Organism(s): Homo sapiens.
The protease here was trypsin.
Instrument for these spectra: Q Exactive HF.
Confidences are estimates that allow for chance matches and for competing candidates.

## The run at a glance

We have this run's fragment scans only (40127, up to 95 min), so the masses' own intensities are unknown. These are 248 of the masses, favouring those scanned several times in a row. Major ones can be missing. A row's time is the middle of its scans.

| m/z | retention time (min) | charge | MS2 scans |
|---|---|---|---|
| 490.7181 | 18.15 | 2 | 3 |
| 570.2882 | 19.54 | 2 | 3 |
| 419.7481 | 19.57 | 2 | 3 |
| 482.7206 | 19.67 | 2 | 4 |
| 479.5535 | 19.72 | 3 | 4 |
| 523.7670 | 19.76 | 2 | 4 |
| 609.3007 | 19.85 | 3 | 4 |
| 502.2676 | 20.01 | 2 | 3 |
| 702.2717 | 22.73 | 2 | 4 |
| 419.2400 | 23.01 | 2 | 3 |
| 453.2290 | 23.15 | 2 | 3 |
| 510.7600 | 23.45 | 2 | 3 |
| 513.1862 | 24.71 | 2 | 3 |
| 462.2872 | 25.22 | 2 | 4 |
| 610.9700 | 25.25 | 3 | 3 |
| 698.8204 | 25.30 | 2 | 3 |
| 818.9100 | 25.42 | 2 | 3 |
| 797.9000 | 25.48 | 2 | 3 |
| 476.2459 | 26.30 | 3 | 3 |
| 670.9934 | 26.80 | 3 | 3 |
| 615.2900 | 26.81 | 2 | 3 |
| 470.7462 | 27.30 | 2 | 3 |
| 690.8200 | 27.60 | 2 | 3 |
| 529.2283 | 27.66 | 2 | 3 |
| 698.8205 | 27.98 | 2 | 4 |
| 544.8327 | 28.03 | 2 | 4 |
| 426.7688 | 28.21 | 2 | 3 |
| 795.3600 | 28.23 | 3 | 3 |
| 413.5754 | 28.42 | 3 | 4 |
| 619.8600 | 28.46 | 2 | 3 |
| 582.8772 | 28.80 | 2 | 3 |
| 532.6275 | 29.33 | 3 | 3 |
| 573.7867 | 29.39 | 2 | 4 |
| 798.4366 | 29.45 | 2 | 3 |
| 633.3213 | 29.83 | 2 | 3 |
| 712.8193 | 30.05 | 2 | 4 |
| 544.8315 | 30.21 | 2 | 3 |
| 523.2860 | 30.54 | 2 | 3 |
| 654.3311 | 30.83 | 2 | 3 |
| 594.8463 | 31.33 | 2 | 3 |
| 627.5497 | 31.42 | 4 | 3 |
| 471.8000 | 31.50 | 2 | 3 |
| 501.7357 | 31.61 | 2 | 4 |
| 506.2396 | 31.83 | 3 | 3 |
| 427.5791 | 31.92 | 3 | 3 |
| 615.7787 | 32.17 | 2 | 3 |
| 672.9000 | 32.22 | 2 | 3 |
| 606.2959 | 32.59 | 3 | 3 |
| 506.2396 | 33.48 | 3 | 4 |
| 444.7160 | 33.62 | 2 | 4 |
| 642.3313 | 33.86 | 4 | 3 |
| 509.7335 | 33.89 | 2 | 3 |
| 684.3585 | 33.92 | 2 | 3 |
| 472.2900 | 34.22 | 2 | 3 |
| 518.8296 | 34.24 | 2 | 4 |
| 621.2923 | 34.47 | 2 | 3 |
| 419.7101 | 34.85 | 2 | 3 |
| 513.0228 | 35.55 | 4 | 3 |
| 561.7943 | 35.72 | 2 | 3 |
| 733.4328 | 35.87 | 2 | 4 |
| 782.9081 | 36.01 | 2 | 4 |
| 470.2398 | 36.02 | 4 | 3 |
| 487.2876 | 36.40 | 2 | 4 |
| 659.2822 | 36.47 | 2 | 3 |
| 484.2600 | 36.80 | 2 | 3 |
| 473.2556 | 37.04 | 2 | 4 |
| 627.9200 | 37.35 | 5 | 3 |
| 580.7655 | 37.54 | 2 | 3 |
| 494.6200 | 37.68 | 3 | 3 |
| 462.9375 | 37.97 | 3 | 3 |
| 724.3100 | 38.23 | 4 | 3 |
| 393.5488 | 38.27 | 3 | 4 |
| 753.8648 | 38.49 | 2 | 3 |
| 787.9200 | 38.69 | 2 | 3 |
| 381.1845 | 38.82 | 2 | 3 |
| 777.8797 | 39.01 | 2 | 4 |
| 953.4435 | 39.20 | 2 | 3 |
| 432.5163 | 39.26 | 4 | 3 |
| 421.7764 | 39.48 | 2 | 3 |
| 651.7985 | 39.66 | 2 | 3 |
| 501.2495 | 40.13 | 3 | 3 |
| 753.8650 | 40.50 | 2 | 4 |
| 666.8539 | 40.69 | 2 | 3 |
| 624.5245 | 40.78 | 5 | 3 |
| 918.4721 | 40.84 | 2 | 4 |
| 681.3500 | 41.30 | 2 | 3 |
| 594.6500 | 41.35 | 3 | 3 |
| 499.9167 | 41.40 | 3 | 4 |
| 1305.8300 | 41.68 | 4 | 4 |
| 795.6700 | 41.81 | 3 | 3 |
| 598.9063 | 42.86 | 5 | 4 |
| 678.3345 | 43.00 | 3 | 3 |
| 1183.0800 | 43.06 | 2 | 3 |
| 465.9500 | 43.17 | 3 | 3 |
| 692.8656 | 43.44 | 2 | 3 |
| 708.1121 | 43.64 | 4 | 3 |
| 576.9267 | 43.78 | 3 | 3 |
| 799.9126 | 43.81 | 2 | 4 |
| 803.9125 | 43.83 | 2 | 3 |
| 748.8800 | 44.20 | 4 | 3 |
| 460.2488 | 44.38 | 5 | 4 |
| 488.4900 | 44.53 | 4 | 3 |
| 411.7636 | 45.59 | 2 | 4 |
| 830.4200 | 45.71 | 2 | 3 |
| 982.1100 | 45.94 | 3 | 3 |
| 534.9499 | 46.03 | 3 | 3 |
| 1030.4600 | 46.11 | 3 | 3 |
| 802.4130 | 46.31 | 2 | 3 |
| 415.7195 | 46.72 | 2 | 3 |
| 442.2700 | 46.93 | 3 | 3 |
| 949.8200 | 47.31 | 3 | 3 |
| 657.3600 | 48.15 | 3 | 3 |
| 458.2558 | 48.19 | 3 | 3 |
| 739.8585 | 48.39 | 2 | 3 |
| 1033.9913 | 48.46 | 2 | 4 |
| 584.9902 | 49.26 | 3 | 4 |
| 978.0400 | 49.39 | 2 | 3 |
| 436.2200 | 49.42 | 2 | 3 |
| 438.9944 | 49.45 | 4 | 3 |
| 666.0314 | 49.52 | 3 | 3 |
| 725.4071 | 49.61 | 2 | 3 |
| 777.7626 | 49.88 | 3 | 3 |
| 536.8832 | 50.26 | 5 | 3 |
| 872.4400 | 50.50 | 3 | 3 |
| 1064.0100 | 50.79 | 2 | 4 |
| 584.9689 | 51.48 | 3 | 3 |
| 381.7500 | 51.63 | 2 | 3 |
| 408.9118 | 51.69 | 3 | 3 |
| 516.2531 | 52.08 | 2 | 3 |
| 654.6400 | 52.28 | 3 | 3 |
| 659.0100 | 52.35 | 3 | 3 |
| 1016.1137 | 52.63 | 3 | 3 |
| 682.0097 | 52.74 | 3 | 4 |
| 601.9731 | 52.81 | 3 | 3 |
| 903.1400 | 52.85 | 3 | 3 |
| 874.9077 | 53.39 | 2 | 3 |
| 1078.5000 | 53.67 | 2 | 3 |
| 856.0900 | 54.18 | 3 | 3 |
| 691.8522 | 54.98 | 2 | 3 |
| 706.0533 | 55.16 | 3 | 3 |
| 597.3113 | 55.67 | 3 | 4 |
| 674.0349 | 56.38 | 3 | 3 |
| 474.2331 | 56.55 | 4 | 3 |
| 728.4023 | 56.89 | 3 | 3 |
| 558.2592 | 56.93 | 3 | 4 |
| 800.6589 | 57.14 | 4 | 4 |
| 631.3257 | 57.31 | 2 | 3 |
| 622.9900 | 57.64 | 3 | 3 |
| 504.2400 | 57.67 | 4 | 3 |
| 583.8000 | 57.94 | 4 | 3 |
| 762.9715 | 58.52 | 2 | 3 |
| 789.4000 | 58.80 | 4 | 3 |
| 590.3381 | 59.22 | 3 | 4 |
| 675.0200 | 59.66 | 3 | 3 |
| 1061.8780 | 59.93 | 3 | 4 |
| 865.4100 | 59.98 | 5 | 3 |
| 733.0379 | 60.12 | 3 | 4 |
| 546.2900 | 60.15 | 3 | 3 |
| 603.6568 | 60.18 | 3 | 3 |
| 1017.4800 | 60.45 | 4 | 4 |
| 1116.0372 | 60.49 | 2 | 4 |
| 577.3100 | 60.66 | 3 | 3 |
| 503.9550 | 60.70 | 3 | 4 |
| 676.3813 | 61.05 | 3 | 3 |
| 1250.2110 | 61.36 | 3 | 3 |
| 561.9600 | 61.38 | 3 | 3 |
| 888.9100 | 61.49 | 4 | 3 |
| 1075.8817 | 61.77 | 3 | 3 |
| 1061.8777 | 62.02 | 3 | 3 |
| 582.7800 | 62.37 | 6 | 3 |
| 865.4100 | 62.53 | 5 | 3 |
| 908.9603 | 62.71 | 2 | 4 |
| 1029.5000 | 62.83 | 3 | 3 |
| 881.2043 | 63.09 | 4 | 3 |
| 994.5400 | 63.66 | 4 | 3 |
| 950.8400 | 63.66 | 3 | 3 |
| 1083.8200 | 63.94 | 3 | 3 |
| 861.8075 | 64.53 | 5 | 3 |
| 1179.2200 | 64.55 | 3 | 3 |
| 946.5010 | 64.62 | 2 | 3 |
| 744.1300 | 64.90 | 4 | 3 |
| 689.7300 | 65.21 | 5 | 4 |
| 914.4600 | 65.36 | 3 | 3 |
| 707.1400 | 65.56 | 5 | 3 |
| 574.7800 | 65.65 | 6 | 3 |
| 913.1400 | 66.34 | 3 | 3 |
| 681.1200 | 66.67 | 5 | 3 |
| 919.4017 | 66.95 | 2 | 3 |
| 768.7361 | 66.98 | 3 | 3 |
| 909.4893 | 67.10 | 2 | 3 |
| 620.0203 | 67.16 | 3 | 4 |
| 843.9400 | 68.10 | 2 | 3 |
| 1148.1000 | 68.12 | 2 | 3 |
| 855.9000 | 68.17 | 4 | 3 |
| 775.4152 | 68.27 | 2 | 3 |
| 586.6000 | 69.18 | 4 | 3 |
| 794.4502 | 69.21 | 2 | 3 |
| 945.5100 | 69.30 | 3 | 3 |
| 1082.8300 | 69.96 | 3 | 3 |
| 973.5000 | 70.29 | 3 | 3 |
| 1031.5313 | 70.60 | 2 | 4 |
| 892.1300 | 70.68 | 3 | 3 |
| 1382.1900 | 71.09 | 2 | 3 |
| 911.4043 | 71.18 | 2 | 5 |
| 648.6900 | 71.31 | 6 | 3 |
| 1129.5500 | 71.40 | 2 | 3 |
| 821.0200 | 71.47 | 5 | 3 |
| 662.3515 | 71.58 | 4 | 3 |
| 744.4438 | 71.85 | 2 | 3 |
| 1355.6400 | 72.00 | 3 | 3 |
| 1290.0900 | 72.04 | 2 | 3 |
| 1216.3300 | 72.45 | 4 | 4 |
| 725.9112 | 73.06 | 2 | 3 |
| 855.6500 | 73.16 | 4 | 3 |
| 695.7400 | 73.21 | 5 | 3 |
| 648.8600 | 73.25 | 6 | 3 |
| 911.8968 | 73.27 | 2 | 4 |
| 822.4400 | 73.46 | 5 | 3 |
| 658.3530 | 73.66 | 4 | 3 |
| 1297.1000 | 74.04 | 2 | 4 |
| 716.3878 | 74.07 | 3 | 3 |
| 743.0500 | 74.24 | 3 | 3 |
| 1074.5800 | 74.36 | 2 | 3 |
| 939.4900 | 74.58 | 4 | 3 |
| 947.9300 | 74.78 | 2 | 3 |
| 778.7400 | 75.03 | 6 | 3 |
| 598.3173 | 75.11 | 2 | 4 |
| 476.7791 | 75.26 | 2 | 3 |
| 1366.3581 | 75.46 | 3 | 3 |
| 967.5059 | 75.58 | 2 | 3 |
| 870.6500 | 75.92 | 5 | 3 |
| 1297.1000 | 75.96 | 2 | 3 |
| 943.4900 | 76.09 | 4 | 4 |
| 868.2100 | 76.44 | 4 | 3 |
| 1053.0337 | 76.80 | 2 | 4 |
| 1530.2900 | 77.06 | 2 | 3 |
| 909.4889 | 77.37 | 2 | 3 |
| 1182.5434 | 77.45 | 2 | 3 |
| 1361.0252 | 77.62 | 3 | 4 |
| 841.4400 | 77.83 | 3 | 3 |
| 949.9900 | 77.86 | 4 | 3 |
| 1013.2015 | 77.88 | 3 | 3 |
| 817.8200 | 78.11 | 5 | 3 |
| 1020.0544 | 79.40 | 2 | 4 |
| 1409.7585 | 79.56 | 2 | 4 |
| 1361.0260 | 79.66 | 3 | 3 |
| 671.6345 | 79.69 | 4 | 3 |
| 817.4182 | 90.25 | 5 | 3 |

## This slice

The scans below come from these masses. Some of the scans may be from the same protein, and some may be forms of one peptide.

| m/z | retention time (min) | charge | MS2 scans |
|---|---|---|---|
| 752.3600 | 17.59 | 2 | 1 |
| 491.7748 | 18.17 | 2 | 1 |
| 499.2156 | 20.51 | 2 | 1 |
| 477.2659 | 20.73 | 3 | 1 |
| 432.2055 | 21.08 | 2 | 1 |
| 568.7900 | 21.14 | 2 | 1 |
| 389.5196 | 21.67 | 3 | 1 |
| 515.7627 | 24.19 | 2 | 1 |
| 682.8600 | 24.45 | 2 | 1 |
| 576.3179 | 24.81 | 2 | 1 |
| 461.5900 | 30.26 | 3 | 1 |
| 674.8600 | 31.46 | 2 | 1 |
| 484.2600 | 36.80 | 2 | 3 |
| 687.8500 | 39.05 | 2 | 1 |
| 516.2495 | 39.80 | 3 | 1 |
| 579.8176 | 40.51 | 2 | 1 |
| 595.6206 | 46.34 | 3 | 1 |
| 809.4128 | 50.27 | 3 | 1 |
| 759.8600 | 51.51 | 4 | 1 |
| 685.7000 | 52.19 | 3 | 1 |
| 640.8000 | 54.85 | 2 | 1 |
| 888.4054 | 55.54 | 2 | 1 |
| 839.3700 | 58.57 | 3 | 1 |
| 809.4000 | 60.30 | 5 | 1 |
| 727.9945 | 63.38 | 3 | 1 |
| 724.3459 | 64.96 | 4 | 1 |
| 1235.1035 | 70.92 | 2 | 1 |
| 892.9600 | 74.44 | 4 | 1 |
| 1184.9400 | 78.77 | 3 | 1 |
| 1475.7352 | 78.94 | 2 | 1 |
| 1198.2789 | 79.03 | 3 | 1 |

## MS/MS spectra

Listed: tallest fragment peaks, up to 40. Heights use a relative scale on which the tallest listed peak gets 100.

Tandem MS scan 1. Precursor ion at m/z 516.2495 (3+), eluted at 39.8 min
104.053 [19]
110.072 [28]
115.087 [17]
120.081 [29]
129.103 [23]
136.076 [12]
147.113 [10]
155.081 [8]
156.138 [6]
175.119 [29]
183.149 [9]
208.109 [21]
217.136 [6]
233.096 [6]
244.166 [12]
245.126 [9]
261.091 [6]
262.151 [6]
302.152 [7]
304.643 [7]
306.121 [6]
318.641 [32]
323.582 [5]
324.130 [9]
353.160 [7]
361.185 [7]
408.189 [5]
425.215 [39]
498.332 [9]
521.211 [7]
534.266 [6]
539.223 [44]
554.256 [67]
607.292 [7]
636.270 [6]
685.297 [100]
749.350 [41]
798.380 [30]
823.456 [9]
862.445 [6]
Peak labels:
| m/z | ion |
|---|---|
| 175.119 | y1 |
| 262.151 | y2 |
| 425.215 | y3 |
| 554.256 | y4 |
| 685.297 | y5 |
| 798.380 | y6 |
| 353.160 | b3 |
| 539.223 | b5 |
| 636.270 | b6 |
| 318.641 | b6(2+) |
| 749.350 | b7 |
| 862.445 | b8 |
| 245.126 | y2-NH3 |
| 408.189 | y3-NH3 |
| 521.211 | b5-H2O |
| 233.096 | int. ME-CO |
| 261.091 | int. ME |
| 306.121 | int. HGE-H2O |
| 324.130 | int. HGE |
| 104.053 | M immonium |
| 110.072 | H immonium |
| 136.076 | Y immonium |
Candidate: SQHGEPLLMEYSR
Posterior probability: 99%
Protein: Galactose-1-phosphate uridylyltransferase (GALT, P07902)

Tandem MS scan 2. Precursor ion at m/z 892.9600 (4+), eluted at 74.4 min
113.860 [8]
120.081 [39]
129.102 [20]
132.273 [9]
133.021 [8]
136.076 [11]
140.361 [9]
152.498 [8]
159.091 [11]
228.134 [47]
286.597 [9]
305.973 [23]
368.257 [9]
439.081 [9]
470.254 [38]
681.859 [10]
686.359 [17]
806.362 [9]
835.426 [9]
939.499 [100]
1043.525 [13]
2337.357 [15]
Peak labels:
| m/z | ion |
|---|---|
| 686.359 | y6 |
| 939.499 | y9 |
| 470.254 | y9(2+) |
| 228.134 | b2 |
Candidate: LNIGDLQVTKETIEDVEEM(ox)LNNLPGVTSVHSR with an M+2 precursor
Posterior probability: 50%
Protein: 26S proteasome non-ATPase regulatory subunit 13 (PSMD13, Q9UNM6), if the peptide is right

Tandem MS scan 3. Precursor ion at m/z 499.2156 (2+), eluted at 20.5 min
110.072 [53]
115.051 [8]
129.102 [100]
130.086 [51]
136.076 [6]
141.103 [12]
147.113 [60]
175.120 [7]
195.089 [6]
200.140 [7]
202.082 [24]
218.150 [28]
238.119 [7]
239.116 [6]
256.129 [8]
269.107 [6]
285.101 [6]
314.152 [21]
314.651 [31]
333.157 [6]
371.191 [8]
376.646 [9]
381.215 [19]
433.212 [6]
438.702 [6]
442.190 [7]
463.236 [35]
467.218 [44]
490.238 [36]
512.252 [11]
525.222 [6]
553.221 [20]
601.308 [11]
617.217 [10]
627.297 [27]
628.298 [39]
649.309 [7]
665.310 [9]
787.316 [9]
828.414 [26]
Peak labels:
| m/z | ion |
|---|---|
| 147.113 | y1 |
| 218.150 | y2 |
| 381.215 | y3 |
| 512.252 | y4 |
| 649.309 | y5 |
| 442.190 | y7(2+) |
| 115.051 | b2 |
| 202.082 | b3 |
| 617.217 | b6 |
| 129.102 | y1-H2O |
| 130.086 | y1-NH3 |
| 200.140 | y2-H2O |
| 553.221 | b6-CH4SO |
| 787.316 | b8-CH4SO |
| 467.218 | parent-CH4SO(2+) |
| 110.072 | H immonium |
| 136.076 | Y immonium |
Candidate: GGSM(ox)HMYAK
Posterior probability: 55%
Other contenders: GGSMHM(ox)YAK, 45%
Protein: Pyruvate dehydrogenase E1 component subunit alpha, somatic form, mitochondrial (PDHA1, P08559)

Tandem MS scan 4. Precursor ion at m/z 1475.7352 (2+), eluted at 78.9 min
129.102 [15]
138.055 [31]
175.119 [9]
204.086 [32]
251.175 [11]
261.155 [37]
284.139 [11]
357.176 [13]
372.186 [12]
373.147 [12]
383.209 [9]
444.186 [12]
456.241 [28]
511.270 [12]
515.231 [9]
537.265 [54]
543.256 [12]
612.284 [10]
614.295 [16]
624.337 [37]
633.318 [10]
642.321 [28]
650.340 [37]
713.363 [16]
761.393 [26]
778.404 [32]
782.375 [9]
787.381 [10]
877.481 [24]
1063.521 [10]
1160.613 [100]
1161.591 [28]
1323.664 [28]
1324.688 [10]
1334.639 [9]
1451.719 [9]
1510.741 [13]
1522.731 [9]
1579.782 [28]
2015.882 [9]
Peak labels:
| m/z | ion |
|---|---|
| 261.155 | y2 |
| 537.265 | y4 |
| 650.340 | y5 |
| 778.404 | y6 |
| 877.481 | y7 |
| 1160.613 | y9 |
| 1323.664 | y10 |
| 1451.719 | y11 |
| 1522.731 | y12 |
| 1579.782 | y13 |
| 456.241 | b5 |
| 642.321 | b6 |
| 713.363 | b7 |
| 129.102 | y1-H2O |
| 372.186 | y3-H2O |
| 633.318 | y5-NH3 |
| 761.393 | y6-NH3 |
| 782.375 | b8-H2O |
| 284.139 | int. PW |
| 373.147 | int. DAW |
| 383.209 | int. PWV |
| 444.186 | int. DAWA |
Candidate: AVVDAWASVTEELGAQYPWVQIFENK
Posterior probability: 90%
Protein: Galactose-1-phosphate uridylyltransferase (GALT, P07902)

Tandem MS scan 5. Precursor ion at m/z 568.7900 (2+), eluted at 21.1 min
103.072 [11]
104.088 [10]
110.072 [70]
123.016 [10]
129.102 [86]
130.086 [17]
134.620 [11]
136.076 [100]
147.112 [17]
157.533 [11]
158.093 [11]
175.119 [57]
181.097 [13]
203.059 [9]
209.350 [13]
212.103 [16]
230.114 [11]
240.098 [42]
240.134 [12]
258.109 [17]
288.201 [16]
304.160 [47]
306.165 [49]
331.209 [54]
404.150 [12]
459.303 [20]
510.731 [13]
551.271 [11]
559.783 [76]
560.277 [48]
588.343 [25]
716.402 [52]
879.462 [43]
Peak labels:
| m/z | ion |
|---|---|
| 175.119 | y1 |
| 331.209 | y3 |
| 459.303 | y4 |
| 588.343 | y5 |
| 716.402 | y6 |
| 879.462 | y7 |
| 258.109 | b2 |
| 158.093 | y1-NH3 |
| 240.098 | b2-H2O |
| 404.150 | b3-NH3 |
| 230.114 | a2 |
| 559.783 | parent-H2O(2+) |
| 560.277 | parent-NH3(2+) |
| 136.076 | Y immonium |
Candidate: QEYQEKGVR
Posterior probability: 99%
Protein: Actin-related protein 2 (ACTR2, P61160)

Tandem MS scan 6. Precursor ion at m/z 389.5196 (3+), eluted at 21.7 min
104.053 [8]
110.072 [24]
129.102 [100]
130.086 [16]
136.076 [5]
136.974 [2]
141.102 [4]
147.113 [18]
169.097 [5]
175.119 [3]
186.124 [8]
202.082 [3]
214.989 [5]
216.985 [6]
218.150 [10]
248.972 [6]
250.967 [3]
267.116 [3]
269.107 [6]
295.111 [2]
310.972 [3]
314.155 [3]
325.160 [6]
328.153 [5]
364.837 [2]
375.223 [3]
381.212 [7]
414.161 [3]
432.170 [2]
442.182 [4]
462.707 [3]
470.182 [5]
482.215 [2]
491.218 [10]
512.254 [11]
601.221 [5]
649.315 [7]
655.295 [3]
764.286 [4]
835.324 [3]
Peak labels:
| m/z | ion |
|---|---|
| 147.113 | y1 |
| 218.150 | y2 |
| 381.212 | y3 |
| 512.254 | y4 |
| 649.315 | y5 |
| 325.160 | y5(2+) |
| 462.707 | y8(2+) |
| 491.218 | y9(2+) |
| 186.124 | b2 |
| 655.295 | b7 |
| 328.153 | b7(2+) |
| 129.102 | y1-H2O |
| 130.086 | y1-NH3 |
| 482.215 | y9-H2O(2+) |
| 169.097 | b2-NH3 |
| 202.082 | int. GGS |
| 267.116 | int. MY-CO |
| 269.107 | int. MH |
| 295.111 | int. MY |
| 432.170 | int. HMY |
| 104.053 | M immonium |
| 110.072 | H immonium |
| 136.076 | Y immonium |
Candidate: GKGGSMHMYAK
Posterior probability: 99%
Protein: Pyruvate dehydrogenase E1 component subunit alpha, somatic form, mitochondrial (PDHA1, P08559)

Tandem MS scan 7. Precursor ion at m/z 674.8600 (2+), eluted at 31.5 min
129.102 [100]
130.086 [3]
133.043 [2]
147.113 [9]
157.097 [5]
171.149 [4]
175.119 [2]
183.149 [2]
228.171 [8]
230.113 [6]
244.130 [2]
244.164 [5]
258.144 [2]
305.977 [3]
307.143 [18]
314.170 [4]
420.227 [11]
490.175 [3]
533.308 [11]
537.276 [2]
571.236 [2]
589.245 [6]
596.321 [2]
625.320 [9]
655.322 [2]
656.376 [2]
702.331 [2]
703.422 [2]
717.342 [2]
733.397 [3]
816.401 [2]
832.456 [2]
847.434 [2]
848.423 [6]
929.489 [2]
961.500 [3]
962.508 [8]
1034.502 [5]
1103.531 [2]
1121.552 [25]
Peak labels:
| m/z | ion |
|---|---|
| 147.113 | y1 |
| 307.143 | y2 |
| 420.227 | y3 |
| 533.308 | y4 |
| 703.422 | y6 |
| 832.456 | y7 |
| 1034.502 | y9 |
| 1121.552 | y10 |
| 625.320 | y11(2+) |
| 228.171 | b2 |
| 717.342 | b7 |
| 816.401 | b8 |
| 929.489 | b9 |
| 129.102 | y1-H2O |
| 130.086 | y1-NH3 |
| 1103.531 | y10-H2O |
| 133.043 | C(cam) immonium |
Candidate: VKSSDEAVILC(cam)K
Posterior probability: 99%
Protein: 26S proteasome non-ATPase regulatory subunit 13 (PSMD13, Q9UNM6)

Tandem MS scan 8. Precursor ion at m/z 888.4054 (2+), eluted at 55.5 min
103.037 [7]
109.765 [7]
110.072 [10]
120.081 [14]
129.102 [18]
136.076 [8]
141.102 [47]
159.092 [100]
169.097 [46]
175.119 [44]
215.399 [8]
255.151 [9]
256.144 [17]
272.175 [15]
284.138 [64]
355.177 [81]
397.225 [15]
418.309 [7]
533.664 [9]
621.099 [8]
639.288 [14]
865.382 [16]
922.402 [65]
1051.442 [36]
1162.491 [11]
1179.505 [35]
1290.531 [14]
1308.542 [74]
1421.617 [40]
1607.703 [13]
Peak labels:
| m/z | ion |
|---|---|
| 175.119 | y1 |
| 639.288 | y4 |
| 865.382 | y6 |
| 922.402 | y7 |
| 1051.442 | y8 |
| 1179.505 | y9 |
| 1308.542 | y10 |
| 1421.617 | y11 |
| 1607.703 | y12 |
| 169.097 | b2 |
| 355.177 | b3 |
| 1162.491 | y9-NH3 |
| 1290.531 | y10-H2O |
| 141.102 | a2 |
| 256.144 | int. PW-CO |
| 284.138 | int. PW |
| 397.225 | int. PWI |
| 136.076 | Y immonium |
| 159.092 | W immonium |
Candidate: APWIEQEGPEYWDR
Posterior probability: 99%
Protein: HLA class I histocompatibility antigen, B alpha chain (HLA-B, P01889)

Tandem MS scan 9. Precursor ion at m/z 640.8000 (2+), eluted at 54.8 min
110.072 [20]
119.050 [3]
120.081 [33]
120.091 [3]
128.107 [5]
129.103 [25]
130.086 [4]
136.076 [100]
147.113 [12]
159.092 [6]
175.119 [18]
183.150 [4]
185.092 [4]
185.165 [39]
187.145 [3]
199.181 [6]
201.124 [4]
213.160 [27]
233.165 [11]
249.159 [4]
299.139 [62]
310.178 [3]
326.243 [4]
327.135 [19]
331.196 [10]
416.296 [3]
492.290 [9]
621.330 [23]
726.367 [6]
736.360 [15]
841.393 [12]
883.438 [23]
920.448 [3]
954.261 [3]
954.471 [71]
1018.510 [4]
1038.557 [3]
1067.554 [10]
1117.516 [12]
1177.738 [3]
Peak labels:
| m/z | ion |
|---|---|
| 175.119 | y1 |
| 492.290 | y4 |
| 621.330 | y5 |
| 736.360 | y6 |
| 883.438 | y7 |
| 954.471 | y8 |
| 1117.516 | y9 |
| 327.135 | b2 |
| 299.139 | a2 |
| 120.081 | F immonium |
| 136.076 | Y immonium |
Candidate: YYAFDEAFVR
Posterior probability: 99%
Protein: Acidic fibroblast growth factor intracellular-binding protein (FIBP, O43427)

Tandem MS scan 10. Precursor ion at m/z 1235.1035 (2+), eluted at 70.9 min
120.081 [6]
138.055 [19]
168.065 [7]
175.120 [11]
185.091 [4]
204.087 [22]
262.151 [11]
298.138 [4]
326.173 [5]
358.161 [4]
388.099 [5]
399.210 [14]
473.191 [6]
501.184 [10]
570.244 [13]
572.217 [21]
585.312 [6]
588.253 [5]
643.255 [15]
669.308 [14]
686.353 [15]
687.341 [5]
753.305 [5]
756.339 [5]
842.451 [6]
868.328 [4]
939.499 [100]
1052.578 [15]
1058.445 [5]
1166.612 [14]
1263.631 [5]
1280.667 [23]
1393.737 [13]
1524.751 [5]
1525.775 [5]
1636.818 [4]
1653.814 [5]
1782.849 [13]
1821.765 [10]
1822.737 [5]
Peak labels:
| m/z | ion |
|---|---|
| 175.120 | y1 |
| 262.151 | y2 |
| 399.210 | y3 |
| 585.312 | y5 |
| 686.353 | y6 |
| 842.451 | y8 |
| 939.499 | y9 |
| 1052.578 | y10 |
| 1166.612 | y11 |
| 1280.667 | y12 |
| 1393.737 | y13 |
| 1653.814 | y15 |
| 1782.849 | y16 |
| 588.253 | b5 |
| 1263.631 | y12-NH3 |
| 1636.818 | y15-NH3 |
| 326.173 | b3-H2O |
| 570.244 | b5-H2O |
| 669.308 | b6-H2O |
| 1058.445 | b9-H2O |
| 358.161 | int. IED |
Candidate: ETIEDVEEMLNNLPGVTSVHSR
Posterior probability: 99%
Protein: 26S proteasome non-ATPase regulatory subunit 13 (PSMD13, Q9UNM6)

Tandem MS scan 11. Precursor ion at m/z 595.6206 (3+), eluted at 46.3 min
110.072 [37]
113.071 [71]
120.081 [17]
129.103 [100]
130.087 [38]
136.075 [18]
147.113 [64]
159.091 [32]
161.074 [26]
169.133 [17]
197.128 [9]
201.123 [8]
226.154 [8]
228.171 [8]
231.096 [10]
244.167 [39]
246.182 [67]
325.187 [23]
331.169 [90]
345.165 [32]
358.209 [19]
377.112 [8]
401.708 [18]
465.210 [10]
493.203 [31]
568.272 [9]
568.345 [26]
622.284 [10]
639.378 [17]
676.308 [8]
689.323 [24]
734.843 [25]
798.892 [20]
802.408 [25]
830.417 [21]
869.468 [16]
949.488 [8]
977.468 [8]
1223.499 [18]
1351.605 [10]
Peak labels:
| m/z | ion |
|---|---|
| 147.113 | y1 |
| 246.182 | y2 |
| 622.284 | y5 |
| 734.843 | y11(2+) |
| 798.892 | y12(2+) |
| 830.417 | b7 |
| 977.468 | b8 |
| 129.103 | y1-H2O |
| 130.087 | y1-NH3 |
| 228.171 | y2-H2O |
| 161.074 | a2 |
| 949.488 | a8 |
| 377.112 | int. C(cam)TD |
| 120.081 | F immonium |
| 159.091 | W immonium |
Candidate: GMKDRLEFWC(cam)TDVK
Posterior probability: 99%
Protein: 26S proteasome non-ATPase regulatory subunit 13 (PSMD13, Q9UNM6)

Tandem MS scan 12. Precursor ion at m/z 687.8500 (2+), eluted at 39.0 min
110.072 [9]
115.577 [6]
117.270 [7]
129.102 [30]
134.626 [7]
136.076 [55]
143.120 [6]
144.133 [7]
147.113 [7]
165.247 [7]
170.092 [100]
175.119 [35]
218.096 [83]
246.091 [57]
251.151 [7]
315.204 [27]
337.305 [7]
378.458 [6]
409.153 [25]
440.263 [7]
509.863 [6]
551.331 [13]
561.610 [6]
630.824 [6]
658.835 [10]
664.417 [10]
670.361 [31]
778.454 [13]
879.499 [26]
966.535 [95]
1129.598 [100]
Peak labels:
| m/z | ion |
|---|---|
| 175.119 | y1 |
| 551.331 | y4 |
| 664.417 | y5 |
| 778.454 | y6 |
| 879.499 | y7 |
| 440.263 | y7(2+) |
| 966.535 | y8 |
| 1129.598 | y9 |
| 630.824 | y10(2+) |
| 246.091 | b2 |
| 409.153 | b3 |
| 218.096 | a2 |
| 136.076 | Y immonium |
Candidate: NMYSTNIFTKR
Posterior probability: 90%
Protein: Arylsulfatase B (ARSB, P15848)

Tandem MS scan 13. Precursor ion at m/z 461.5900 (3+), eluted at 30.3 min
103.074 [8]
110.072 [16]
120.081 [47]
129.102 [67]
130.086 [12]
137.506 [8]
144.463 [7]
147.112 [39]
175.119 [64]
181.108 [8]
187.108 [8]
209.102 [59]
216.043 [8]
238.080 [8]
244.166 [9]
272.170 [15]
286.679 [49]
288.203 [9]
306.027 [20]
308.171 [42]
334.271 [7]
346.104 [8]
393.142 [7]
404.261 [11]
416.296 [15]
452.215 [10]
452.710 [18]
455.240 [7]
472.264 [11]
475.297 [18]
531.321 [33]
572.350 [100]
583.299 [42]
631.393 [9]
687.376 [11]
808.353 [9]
Peak labels:
| m/z | ion |
|---|---|
| 175.119 | y1 |
| 404.261 | y3 |
| 475.297 | y4 |
| 572.350 | y5 |
| 286.679 | y5(2+) |
| 687.376 | y6 |
| 209.102 | b2 |
| 308.171 | b3 |
| 455.240 | b4 |
| 583.299 | b5 |
| 181.108 | a2 |
| 110.072 | H immonium |
| 120.081 | F immonium |
Candidate: AHVFQIDPATKR
Posterior probability: 99%
Protein: Homer protein homolog 3 (HOMER3, Q9NSC5)

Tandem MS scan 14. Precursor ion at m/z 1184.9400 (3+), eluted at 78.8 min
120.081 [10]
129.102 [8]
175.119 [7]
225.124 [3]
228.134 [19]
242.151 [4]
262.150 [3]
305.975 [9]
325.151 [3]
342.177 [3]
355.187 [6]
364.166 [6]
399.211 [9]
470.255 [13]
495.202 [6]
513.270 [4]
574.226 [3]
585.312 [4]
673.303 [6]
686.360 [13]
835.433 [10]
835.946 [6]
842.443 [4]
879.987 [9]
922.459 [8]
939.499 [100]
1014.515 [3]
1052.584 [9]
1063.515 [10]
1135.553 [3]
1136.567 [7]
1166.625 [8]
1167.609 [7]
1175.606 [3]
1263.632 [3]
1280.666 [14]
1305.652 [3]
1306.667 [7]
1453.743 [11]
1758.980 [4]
Peak labels:
| m/z | ion |
|---|---|
| 175.119 | y1 |
| 262.150 | y2 |
| 399.211 | y3 |
| 585.312 | y5 |
| 686.360 | y6 |
| 842.443 | y8 |
| 939.499 | y9 |
| 470.255 | y9(2+) |
| 1052.584 | y10 |
| 1166.625 | y11 |
| 1280.666 | y12 |
| 1063.515 | y19(2+) |
| 228.134 | b2 |
| 513.270 | b5 |
| 835.433 | b15(2+) |
| 1306.667 | b23(2+) |
| 922.459 | y9-NH3 |
| 1263.632 | y12-NH3 |
| 242.151 | int. LQ |
| 342.177 | int. LNN |
Candidate: LNIGDLQVTKETIEDVEEMLNNLPGVTSVHSR with an M+2 precursor
Posterior probability: 85%
Protein: 26S proteasome non-ATPase regulatory subunit 13 (PSMD13, Q9UNM6)

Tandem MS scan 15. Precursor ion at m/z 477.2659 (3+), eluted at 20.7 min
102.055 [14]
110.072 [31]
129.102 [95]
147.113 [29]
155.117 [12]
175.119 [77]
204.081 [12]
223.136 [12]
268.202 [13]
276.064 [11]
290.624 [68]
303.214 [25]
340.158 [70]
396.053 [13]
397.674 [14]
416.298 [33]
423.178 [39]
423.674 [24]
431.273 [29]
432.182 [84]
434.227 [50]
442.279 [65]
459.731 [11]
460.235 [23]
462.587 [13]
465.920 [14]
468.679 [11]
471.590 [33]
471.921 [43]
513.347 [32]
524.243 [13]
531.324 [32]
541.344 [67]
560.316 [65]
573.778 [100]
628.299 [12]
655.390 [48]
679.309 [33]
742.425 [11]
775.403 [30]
Peak labels:
| m/z | ion |
|---|---|
| 175.119 | y1 |
| 303.214 | y2 |
| 431.273 | y3 |
| 560.316 | y4 |
| 775.403 | y6 |
| 442.279 | b4 |
| 541.344 | b5 |
| 655.390 | b6 |
| 742.425 | b7 |
| 513.347 | a5 |
| 471.590 | parent-NH3(3+) |
| 102.055 | E immonium |
| 471.921 | parent-NH3(3+)+i |
Candidate: IRATVNSQEQKR
Posterior probability: 99%
Protein: Dual specificity mitogen-activated protein kinase kinase 3 (MAP2K3, P46734) (or a close relative)

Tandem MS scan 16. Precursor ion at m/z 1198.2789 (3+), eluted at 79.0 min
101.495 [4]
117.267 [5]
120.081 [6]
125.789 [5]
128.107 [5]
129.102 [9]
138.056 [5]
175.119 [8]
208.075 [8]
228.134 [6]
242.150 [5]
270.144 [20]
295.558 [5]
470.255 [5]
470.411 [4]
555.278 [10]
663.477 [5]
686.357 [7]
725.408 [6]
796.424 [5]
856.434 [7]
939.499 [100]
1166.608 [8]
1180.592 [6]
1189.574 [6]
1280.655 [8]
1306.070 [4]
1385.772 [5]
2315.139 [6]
Peak labels:
| m/z | ion |
|---|---|
| 175.119 | y1 |
| 686.357 | y6 |
| 939.499 | y9 |
| 470.255 | y9(2+) |
| 1166.608 | y11 |
| 1280.655 | y12 |
| 270.144 | b2 |
| 555.278 | b5 |
| 796.424 | b7 |
| 856.434 | b15(2+) |
| 725.408 | b13-H2O(2+) |
| 128.107 | a1 |
| 242.150 | a2 |
| 228.134 | int. NI |
Candidate: (ac)-LNIGDLQVTKETIEDVEEMLNNLPGVTSVHSR
Posterior probability: 35%
Protein: 26S proteasome non-ATPase regulatory subunit 13 (PSMD13, Q9UNM6), if the peptide is right

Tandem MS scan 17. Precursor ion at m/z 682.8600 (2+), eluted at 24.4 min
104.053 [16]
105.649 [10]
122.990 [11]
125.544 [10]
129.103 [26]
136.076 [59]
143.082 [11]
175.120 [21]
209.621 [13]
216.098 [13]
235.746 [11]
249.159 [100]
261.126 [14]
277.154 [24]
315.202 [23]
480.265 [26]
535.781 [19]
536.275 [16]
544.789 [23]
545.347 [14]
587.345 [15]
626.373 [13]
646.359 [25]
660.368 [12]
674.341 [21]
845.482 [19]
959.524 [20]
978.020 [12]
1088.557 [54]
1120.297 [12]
Peak labels:
| m/z | ion |
|---|---|
| 175.120 | y1 |
| 545.347 | y4 |
| 660.368 | y5 |
| 845.482 | y7 |
| 959.524 | y8 |
| 480.265 | y8(2+) |
| 1088.557 | y9 |
| 544.789 | y9(2+) |
| 277.154 | b2 |
| 535.781 | y9-H2O(2+) |
| 536.275 | y9-NH3(2+) |
| 249.159 | a2 |
| 674.341 | parent-NH3(2+) |
| 136.076 | Y immonium |
Candidate: YLENGKDKLER
Posterior probability: 99%
Protein: HLA class I histocompatibility antigen, B alpha chain (HLA-B, P01889)

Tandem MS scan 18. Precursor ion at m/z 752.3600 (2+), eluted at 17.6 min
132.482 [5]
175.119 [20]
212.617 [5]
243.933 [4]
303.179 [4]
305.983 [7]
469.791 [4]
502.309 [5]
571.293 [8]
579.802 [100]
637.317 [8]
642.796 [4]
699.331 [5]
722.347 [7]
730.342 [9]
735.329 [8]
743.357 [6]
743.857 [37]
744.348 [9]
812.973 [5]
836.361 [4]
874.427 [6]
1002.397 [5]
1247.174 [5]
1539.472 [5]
Peak labels:
| m/z | ion |
|---|---|
| 175.119 | y1 |
| 303.179 | y2 |
| 502.309 | y4 |
| 874.427 | y7 |
| 579.802 | y9(2+) |
| 637.317 | y10(2+) |
| 1002.397 | b8 |
| 571.293 | y9-NH3(2+) |
| 743.357 | parent-H2O(2+) |
| 743.857 | parent-NH3(2+) |
Candidate: TEDQRNEEKAQR
Posterior probability: 99%
Protein: Guanine nucleotide-binding protein G(s) subunit alpha isoforms short (GNAS, P63092)

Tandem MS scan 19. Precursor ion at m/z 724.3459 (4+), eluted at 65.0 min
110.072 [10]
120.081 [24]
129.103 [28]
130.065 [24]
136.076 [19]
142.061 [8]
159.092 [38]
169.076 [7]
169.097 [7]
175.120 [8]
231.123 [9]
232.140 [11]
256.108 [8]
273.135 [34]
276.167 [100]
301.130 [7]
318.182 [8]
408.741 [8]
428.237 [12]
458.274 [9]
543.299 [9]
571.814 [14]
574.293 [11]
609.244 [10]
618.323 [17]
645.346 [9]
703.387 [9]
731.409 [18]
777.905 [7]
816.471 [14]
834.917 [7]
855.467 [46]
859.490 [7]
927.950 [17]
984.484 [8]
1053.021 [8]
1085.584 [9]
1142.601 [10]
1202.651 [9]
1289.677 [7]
Peak labels:
| m/z | ion |
|---|---|
| 175.120 | y1 |
| 276.167 | y2 |
| 618.323 | y5 |
| 731.409 | y6 |
| 859.490 | y7 |
| 1085.584 | y9 |
| 543.299 | y9(2+) |
| 1142.601 | y10 |
| 571.814 | y10(2+) |
| 1289.677 | y11 |
| 645.346 | y11(2+) |
| 834.917 | y14(2+) |
| 927.950 | y15(2+) |
| 984.484 | y16(2+) |
| 1053.021 | y17(2+) |
| 301.130 | b2 |
| 273.135 | a2 |
| 110.072 | H immonium |
| 120.081 | F immonium |
| 136.076 | Y immonium |
| 159.092 | W immonium |
Candidate: NWDDMKHLWDYTFGPEKLNIDTR
Posterior probability: 99%
Protein: Actin-related protein 2 (ACTR2, P61160)

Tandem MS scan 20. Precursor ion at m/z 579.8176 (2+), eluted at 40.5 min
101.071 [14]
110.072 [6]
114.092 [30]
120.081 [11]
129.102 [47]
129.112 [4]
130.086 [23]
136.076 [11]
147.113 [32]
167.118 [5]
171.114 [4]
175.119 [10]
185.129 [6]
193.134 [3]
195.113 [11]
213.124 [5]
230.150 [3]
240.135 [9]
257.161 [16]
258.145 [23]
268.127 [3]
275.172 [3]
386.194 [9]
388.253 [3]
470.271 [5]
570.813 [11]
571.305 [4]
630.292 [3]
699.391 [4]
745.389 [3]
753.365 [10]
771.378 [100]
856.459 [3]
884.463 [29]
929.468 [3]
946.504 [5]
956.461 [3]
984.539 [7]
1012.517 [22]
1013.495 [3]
Peak labels:
| m/z | ion |
|---|---|
| 147.113 | y1 |
| 275.172 | y2 |
| 388.253 | y3 |
| 171.114 | b2 |
| 771.378 | b7 |
| 386.194 | b7(2+) |
| 884.463 | b8 |
| 1012.517 | b9 |
| 129.102 | y1-H2O |
| 130.086 | y1-NH3 |
| 257.161 | y2-H2O |
| 258.145 | y2-NH3 |
| 753.365 | b7-H2O |
| 570.813 | parent-H2O(2+) |
| 571.305 | parent-NH3(2+) |
| 101.071 | Q immonium |
| 110.072 | H immonium |
| 136.076 | Y immonium |
Candidate: LGHYATQLQK
Posterior probability: 90%
Protein: Signal transducer and activator of transcription 5A (STAT5A, P42229)

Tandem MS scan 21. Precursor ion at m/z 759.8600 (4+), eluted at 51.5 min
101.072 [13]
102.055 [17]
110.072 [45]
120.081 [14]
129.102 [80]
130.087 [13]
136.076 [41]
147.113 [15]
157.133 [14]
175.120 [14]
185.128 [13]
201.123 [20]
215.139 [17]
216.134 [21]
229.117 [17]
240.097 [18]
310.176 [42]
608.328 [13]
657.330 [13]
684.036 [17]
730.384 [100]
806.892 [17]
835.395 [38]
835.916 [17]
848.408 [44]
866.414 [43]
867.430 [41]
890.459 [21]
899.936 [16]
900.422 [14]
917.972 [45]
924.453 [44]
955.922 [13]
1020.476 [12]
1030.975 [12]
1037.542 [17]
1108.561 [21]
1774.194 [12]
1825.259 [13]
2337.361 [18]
Peak labels:
| m/z | ion |
|---|---|
| 147.113 | y1 |
| 310.176 | y2 |
| 1037.542 | y8 |
| 806.892 | y12(2+) |
| 835.395 | y13(2+) |
| 899.936 | y14(2+) |
| 866.414 | b7 |
| 1108.561 | b9 |
| 129.102 | y1-H2O |
| 130.087 | y1-NH3 |
| 848.408 | b7-H2O |
| 102.055 | a1 |
| 608.328 | int. PRAPW |
| 101.072 | Q immonium |
| 136.076 | Y immonium |
Candidate: EEPRAPWIEQEGPEYWDRNTQIYK with an M+2 precursor
Posterior probability: 70%
Other contenders: EEPRAPWIEQ(deam)EGPEYWDRNTQIYK with an M+1 precursor, 20%
Protein: HLA class I histocompatibility antigen, B alpha chain (HLA-B, P01889)

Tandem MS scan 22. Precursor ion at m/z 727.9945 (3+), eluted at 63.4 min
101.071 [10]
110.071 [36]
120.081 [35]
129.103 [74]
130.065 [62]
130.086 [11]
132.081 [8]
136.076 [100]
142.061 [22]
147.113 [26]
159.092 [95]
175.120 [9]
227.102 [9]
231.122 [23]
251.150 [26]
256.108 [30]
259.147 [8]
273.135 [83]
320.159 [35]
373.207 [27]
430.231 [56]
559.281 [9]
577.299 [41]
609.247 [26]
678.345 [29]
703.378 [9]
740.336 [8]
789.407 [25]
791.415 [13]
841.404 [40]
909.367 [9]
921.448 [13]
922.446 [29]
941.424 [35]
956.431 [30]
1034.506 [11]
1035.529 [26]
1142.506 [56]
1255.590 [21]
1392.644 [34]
Peak labels:
| m/z | ion |
|---|---|
| 147.113 | y1 |
| 373.207 | y3 |
| 430.231 | y4 |
| 577.299 | y5 |
| 678.345 | y6 |
| 841.404 | y7 |
| 956.431 | y8 |
| 1142.506 | y9 |
| 1255.590 | y10 |
| 1392.644 | y11 |
| 941.424 | y15(2+) |
| 129.103 | y1-H2O |
| 130.086 | y1-NH3 |
| 559.281 | y5-H2O |
| 909.367 | b7-H2O |
| 273.135 | a2 |
| 227.102 | int. PE |
| 251.150 | int. HL |
| 110.071 | H immonium |
| 120.081 | F immonium |
| 136.076 | Y immonium |
| 159.092 | W immonium |
Candidate: NWDDMKHLWDYTFGPEK
Posterior probability: 99%
Protein: Actin-related protein 2 (ACTR2, P61160)

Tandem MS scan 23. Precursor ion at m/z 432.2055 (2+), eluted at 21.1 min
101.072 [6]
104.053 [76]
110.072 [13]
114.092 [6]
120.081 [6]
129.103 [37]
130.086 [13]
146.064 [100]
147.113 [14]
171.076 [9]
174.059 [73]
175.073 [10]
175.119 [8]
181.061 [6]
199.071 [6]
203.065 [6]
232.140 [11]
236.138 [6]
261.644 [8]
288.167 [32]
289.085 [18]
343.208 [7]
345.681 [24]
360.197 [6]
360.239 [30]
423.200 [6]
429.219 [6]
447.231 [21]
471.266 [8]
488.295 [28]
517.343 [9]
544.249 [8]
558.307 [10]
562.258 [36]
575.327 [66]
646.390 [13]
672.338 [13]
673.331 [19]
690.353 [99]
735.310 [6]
Peak labels:
| m/z | ion |
|---|---|
| 147.113 | y1 |
| 360.239 | y3 |
| 488.295 | y4 |
| 575.327 | y5 |
| 288.167 | y5(2+) |
| 690.353 | y6 |
| 345.681 | y6(2+) |
| 174.059 | b1 |
| 289.085 | b2 |
| 129.103 | y1-H2O |
| 130.086 | y1-NH3 |
| 343.208 | y3-NH3 |
| 471.266 | y4-NH3 |
| 236.138 | y4-NH3(2+) |
| 672.338 | y6-H2O |
| 673.331 | y6-NH3 |
| 146.064 | a1 |
| 423.200 | parent-H2O(2+) |
| 175.073 | int. DS-CO |
| 203.065 | int. DS |
| 429.219 | int. SQGR |
| 101.072 | Q immonium |
| 104.053 | M immonium |
Candidate: (ac)-MDSQGRK
Posterior probability: 99%
Protein: Actin-related protein 2 (ACTR2, P61160)

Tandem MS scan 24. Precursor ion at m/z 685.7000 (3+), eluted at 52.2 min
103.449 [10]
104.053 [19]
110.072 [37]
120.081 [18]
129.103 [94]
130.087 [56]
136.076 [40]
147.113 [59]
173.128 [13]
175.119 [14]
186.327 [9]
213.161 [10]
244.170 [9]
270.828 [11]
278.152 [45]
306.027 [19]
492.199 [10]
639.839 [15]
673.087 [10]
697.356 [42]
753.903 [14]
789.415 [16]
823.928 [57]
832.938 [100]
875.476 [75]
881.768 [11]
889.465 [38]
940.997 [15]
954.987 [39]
Peak labels:
| m/z | ion |
|---|---|
| 147.113 | y1 |
| 278.152 | y2 |
| 639.839 | b11(2+) |
| 697.356 | b12(2+) |
| 753.903 | b13(2+) |
| 789.415 | b14(2+) |
| 832.938 | b15(2+) |
| 889.465 | b16(2+) |
| 954.987 | b17(2+) |
| 129.103 | y1-H2O |
| 130.087 | y1-NH3 |
| 940.997 | y17-H2O(2+) |
| 175.119 | b3-H2O(2+) |
| 823.928 | b15-H2O(2+) |
| 104.053 | M immonium |
Candidate: RLPELTPAERDDLASIMK
Posterior probability: 90%
Protein: Galactose-1-phosphate uridylyltransferase (GALT, P07902)

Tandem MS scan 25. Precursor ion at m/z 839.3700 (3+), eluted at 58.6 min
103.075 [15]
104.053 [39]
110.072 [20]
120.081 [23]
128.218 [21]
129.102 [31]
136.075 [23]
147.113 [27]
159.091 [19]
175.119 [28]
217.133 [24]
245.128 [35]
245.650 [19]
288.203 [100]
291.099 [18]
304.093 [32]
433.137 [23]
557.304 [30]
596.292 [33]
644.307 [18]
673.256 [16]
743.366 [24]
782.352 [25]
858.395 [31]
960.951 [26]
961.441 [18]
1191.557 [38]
Peak labels:
| m/z | ion |
|---|---|
| 175.119 | y1 |
| 288.203 | y2 |
| 557.304 | y5 |
| 743.366 | y7 |
| 858.395 | y8 |
| 1191.557 | y11 |
| 596.292 | y11(2+) |
| 782.352 | y15(2+) |
| 960.951 | y18(2+) |
| 304.093 | b3 |
| 433.137 | b4 |
| 217.133 | int. PF-CO |
| 245.128 | int. PF |
| 104.053 | M immonium |
| 110.072 | H immonium |
| 120.081 | F immonium |
| 136.075 | Y immonium |
Candidate: DGMEYPFIGEGEPHVDGEPGDLR
Posterior probability: 90%
Protein: DnaJ homolog subfamily B member 11 (DNAJB11, Q9UBS4)

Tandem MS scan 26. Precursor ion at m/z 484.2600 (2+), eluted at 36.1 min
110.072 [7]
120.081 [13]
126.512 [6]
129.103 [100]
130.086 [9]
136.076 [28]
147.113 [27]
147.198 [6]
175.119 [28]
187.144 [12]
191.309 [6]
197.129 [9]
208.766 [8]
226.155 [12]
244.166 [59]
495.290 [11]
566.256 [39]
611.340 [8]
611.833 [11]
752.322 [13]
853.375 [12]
Peak labels: nothing assigned
Candidate: no confident match

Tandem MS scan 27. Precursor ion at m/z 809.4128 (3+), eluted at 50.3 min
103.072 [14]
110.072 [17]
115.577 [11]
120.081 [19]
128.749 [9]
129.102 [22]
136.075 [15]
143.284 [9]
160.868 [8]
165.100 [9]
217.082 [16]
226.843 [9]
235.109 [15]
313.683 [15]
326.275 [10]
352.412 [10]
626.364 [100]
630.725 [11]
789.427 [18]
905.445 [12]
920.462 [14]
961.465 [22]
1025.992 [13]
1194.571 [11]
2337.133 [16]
Peak labels:
| m/z | ion |
|---|---|
| 626.364 | y6 |
| 313.683 | y6(2+) |
| 789.427 | y7 |
| 920.462 | y8 |
| 217.082 | b2 |
| 905.445 | b7 |
| 1025.992 | b19-NH3(2+) |
| 110.072 | H immonium |
| 120.081 | F immonium |
| 136.075 | Y immonium |
Candidate: SEFYKHIVLSGGSTMYPGLPSR
Posterior probability: 60%
Protein: Actin-related protein 2 (ACTR2, P61160), if the peptide is right

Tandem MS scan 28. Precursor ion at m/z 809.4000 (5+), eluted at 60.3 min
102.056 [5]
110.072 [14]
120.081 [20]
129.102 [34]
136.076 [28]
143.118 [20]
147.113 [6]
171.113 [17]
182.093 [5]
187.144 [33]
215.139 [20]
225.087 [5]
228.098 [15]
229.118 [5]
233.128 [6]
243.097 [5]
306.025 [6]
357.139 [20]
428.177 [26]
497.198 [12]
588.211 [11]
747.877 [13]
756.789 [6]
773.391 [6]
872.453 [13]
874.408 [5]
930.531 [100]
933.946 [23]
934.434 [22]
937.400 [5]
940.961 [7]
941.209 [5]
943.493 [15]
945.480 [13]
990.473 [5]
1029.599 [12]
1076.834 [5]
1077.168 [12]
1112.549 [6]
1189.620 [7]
Peak labels:
| m/z | ion |
|---|---|
| 747.877 | y13(2+) |
| 933.946 | y17(2+) |
| 990.473 | y18(2+) |
| 1112.549 | y20(2+) |
| 1076.834 | y29(3+) |
| 215.139 | b2 |
| 187.144 | a2 |
| 102.056 | E immonium |
| 110.072 | H immonium |
| 120.081 | F immonium |
| 136.076 | Y immonium |
| 1077.168 | y29(3+)+i |
Candidate: TLEVEIEPGVRDGMEYPFIGEGEPHVDGEPGDLRFR with an M+1 precursor
Posterior probability: 60%
Protein: DnaJ homolog subfamily B member 11 (DNAJB11, Q9UBS4), if the peptide is right

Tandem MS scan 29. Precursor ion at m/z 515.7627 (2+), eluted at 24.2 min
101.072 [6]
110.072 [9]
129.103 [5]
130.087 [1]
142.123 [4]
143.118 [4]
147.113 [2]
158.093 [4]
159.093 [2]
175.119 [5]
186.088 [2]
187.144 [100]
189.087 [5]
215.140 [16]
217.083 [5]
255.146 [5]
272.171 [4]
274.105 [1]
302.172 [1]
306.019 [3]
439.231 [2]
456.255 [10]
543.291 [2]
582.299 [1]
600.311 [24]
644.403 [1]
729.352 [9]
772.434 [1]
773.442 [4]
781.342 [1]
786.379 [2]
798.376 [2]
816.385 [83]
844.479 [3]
Peak labels:
| m/z | ion |
|---|---|
| 175.119 | y1 |
| 272.171 | y2 |
| 456.255 | y4 |
| 543.291 | y5 |
| 600.311 | y6 |
| 729.352 | y7 |
| 816.385 | y8 |
| 215.140 | b2 |
| 302.172 | b3 |
| 158.093 | y1-NH3 |
| 255.146 | y2-NH3 |
| 439.231 | y4-NH3 |
| 582.299 | y6-H2O |
| 798.376 | y8-H2O |
| 187.144 | a2 |
| 189.087 | int. SE-CO |
| 217.083 | int. SE |
| 274.105 | int. SEG |
Candidate: TISEGSPSPR
Posterior probability: 99%
Protein: Arylsulfatase B (ARSB, P15848)

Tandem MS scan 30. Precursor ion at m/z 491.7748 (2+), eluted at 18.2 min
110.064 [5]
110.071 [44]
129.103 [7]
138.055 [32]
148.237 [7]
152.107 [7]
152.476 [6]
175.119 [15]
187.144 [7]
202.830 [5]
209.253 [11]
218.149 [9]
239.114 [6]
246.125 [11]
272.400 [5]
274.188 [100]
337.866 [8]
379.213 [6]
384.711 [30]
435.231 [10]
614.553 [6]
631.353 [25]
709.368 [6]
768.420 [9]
Peak labels:
| m/z | ion |
|---|---|
| 175.119 | y1 |
| 274.188 | y2 |
| 631.353 | y5 |
| 768.420 | y6 |
| 384.711 | y6(2+) |
| 435.231 | y7(2+) |
| 709.368 | b6 |
| 187.144 | a2 |
| 239.114 | int. TH |
| 110.071 | H immonium |
Candidate: LTHNKDVR
Posterior probability: 99%
Protein: Acidic fibroblast growth factor intracellular-binding protein (FIBP, O43427)

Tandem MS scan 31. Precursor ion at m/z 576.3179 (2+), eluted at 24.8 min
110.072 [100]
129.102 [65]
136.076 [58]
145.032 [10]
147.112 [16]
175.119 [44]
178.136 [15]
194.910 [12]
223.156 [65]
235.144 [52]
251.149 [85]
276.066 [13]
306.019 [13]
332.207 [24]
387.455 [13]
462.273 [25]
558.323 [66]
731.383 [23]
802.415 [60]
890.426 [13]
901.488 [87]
Peak labels:
| m/z | ion |
|---|---|
| 175.119 | y1 |
| 731.383 | y9 |
| 802.415 | y10 |
| 901.488 | y11 |
| 251.149 | b2 |
| 332.207 | b3-H2O |
| 223.156 | a2 |
| 110.072 | H immonium |
Candidate: HLVAGGGAGAVSR
Posterior probability: 90%
Protein: Mitochondrial adenyl nucleotide antiporter SLC25A25 (SLC25A25, Q6KCM7)

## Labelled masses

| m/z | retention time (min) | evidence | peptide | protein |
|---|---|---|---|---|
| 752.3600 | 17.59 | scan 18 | TEDQRNEEKAQR | GNAS |
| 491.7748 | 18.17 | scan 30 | LTHNKDVR | FIBP |
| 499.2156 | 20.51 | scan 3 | GGSM(ox)HMYAK (site uncertain) | PDHA1 |
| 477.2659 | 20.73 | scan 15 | IRATVNSQEQKR | MAP2K3 (or a close relative) |
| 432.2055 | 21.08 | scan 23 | (ac)-MDSQGRK | ACTR2 |
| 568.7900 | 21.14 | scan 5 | QEYQEKGVR | ACTR2 |
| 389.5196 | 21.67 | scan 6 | GKGGSMHMYAK | PDHA1 |
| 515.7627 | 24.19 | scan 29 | TISEGSPSPR | ARSB |
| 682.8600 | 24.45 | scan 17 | YLENGKDKLER | HLA-B |
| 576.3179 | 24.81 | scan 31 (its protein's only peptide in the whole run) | HLVAGGGAGAVSR | SLC25A25 (rests on one peptide) |
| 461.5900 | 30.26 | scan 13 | AHVFQIDPATKR | HOMER3 |
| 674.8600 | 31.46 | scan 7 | VKSSDEAVILC(cam)K | PSMD13 |
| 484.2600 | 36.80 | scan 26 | unassigned | - |
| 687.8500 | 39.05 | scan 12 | NMYSTNIFTKR | ARSB |
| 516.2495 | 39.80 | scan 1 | SQHGEPLLMEYSR | GALT |
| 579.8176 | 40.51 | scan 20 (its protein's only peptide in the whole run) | LGHYATQLQK | STAT5A (rests on one peptide) |
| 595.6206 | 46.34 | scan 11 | GMKDRLEFWC(cam)TDVK | PSMD13 |
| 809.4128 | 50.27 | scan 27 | SEFYKHIVLSGGSTMYPGLPSR (uncertain) | ACTR2, if the peptide is right |
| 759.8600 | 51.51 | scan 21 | EEPRAPWIEQEGPEYWDRNTQIYK with an M+2 precursor (uncertain) | HLA-B |
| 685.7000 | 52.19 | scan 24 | RLPELTPAERDDLASIMK | GALT |
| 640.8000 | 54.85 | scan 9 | YYAFDEAFVR | FIBP |
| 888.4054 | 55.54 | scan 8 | APWIEQEGPEYWDR | HLA-B |
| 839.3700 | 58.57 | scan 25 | DGMEYPFIGEGEPHVDGEPGDLR | DNAJB11 |
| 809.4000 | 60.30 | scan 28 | TLEVEIEPGVRDGMEYPFIGEGEPHVDGEPGDLRFR with an M+1 precursor (uncertain) | DNAJB11, if the peptide is right |
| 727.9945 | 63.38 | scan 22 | NWDDMKHLWDYTFGPEK | ACTR2 |
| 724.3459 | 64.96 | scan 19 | NWDDMKHLWDYTFGPEKLNIDTR | ACTR2 |
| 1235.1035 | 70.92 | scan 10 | ETIEDVEEMLNNLPGVTSVHSR | PSMD13 |
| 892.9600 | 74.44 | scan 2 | LNIGDLQVTKETIEDVEEM(ox)LNNLPGVTSVHSR with an M+2 precursor (uncertain) | PSMD13, if the peptide is right |
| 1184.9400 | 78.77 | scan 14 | LNIGDLQVTKETIEDVEEMLNNLPGVTSVHSR with an M+2 precursor | PSMD13 |
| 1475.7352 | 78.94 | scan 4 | AVVDAWASVTEELGAQYPWVQIFENK | GALT |
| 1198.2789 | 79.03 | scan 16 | (ac)-LNIGDLQVTKETIEDVEEMLNNLPGVTSVHSR (only a guess) | PSMD13, if the peptide is right |

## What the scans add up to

- Scans 1, 4 and 24: 3 peptides of Galactose-1-phosphate uridylyltransferase (GALT, P07902). These scans cover residues 149-174, 211-223 and 263-280 of its 379 residues.
- Scans 3 and 6: 2 peptides of Pyruvate dehydrogenase E1 component subunit alpha, somatic form, mitochondrial (PDHA1, P08559). These scans cover residues 148-158 of its 390 residues.
- Scans 5, 19, 22 and 23: 4 peptides of Actin-related protein 2 (ACTR2, P61160). These scans cover residues 1-7, 81-103 and 376-384 of its 394 residues. Scan 27 may belong here too.
- Scans 7, 10, 11 and 14: 4 peptides of 26S proteasome non-ATPase regulatory subunit 13 (PSMD13, Q9UNM6). These scans cover residues 104-115, 123-154 and 348-361 of its 376 residues. Scans 2 and 16 may belong here too.
- Scans 8, 17 and 21: 3 peptides of HLA class I histocompatibility antigen, B alpha chain (HLA-B, P01889). These scans cover residues 69-92 and 195-205 of its 362 residues.
- Scans 9 and 30: 2 peptides of Acidic fibroblast growth factor intracellular-binding protein (FIBP, O43427). These scans cover residues 96-105 and 293-300 of its 364 residues.
- Scans 12 and 29: 2 peptides of Arylsulfatase B (ARSB, P15848). These scans cover residues 208-218 and 379-388 of its 533 residues.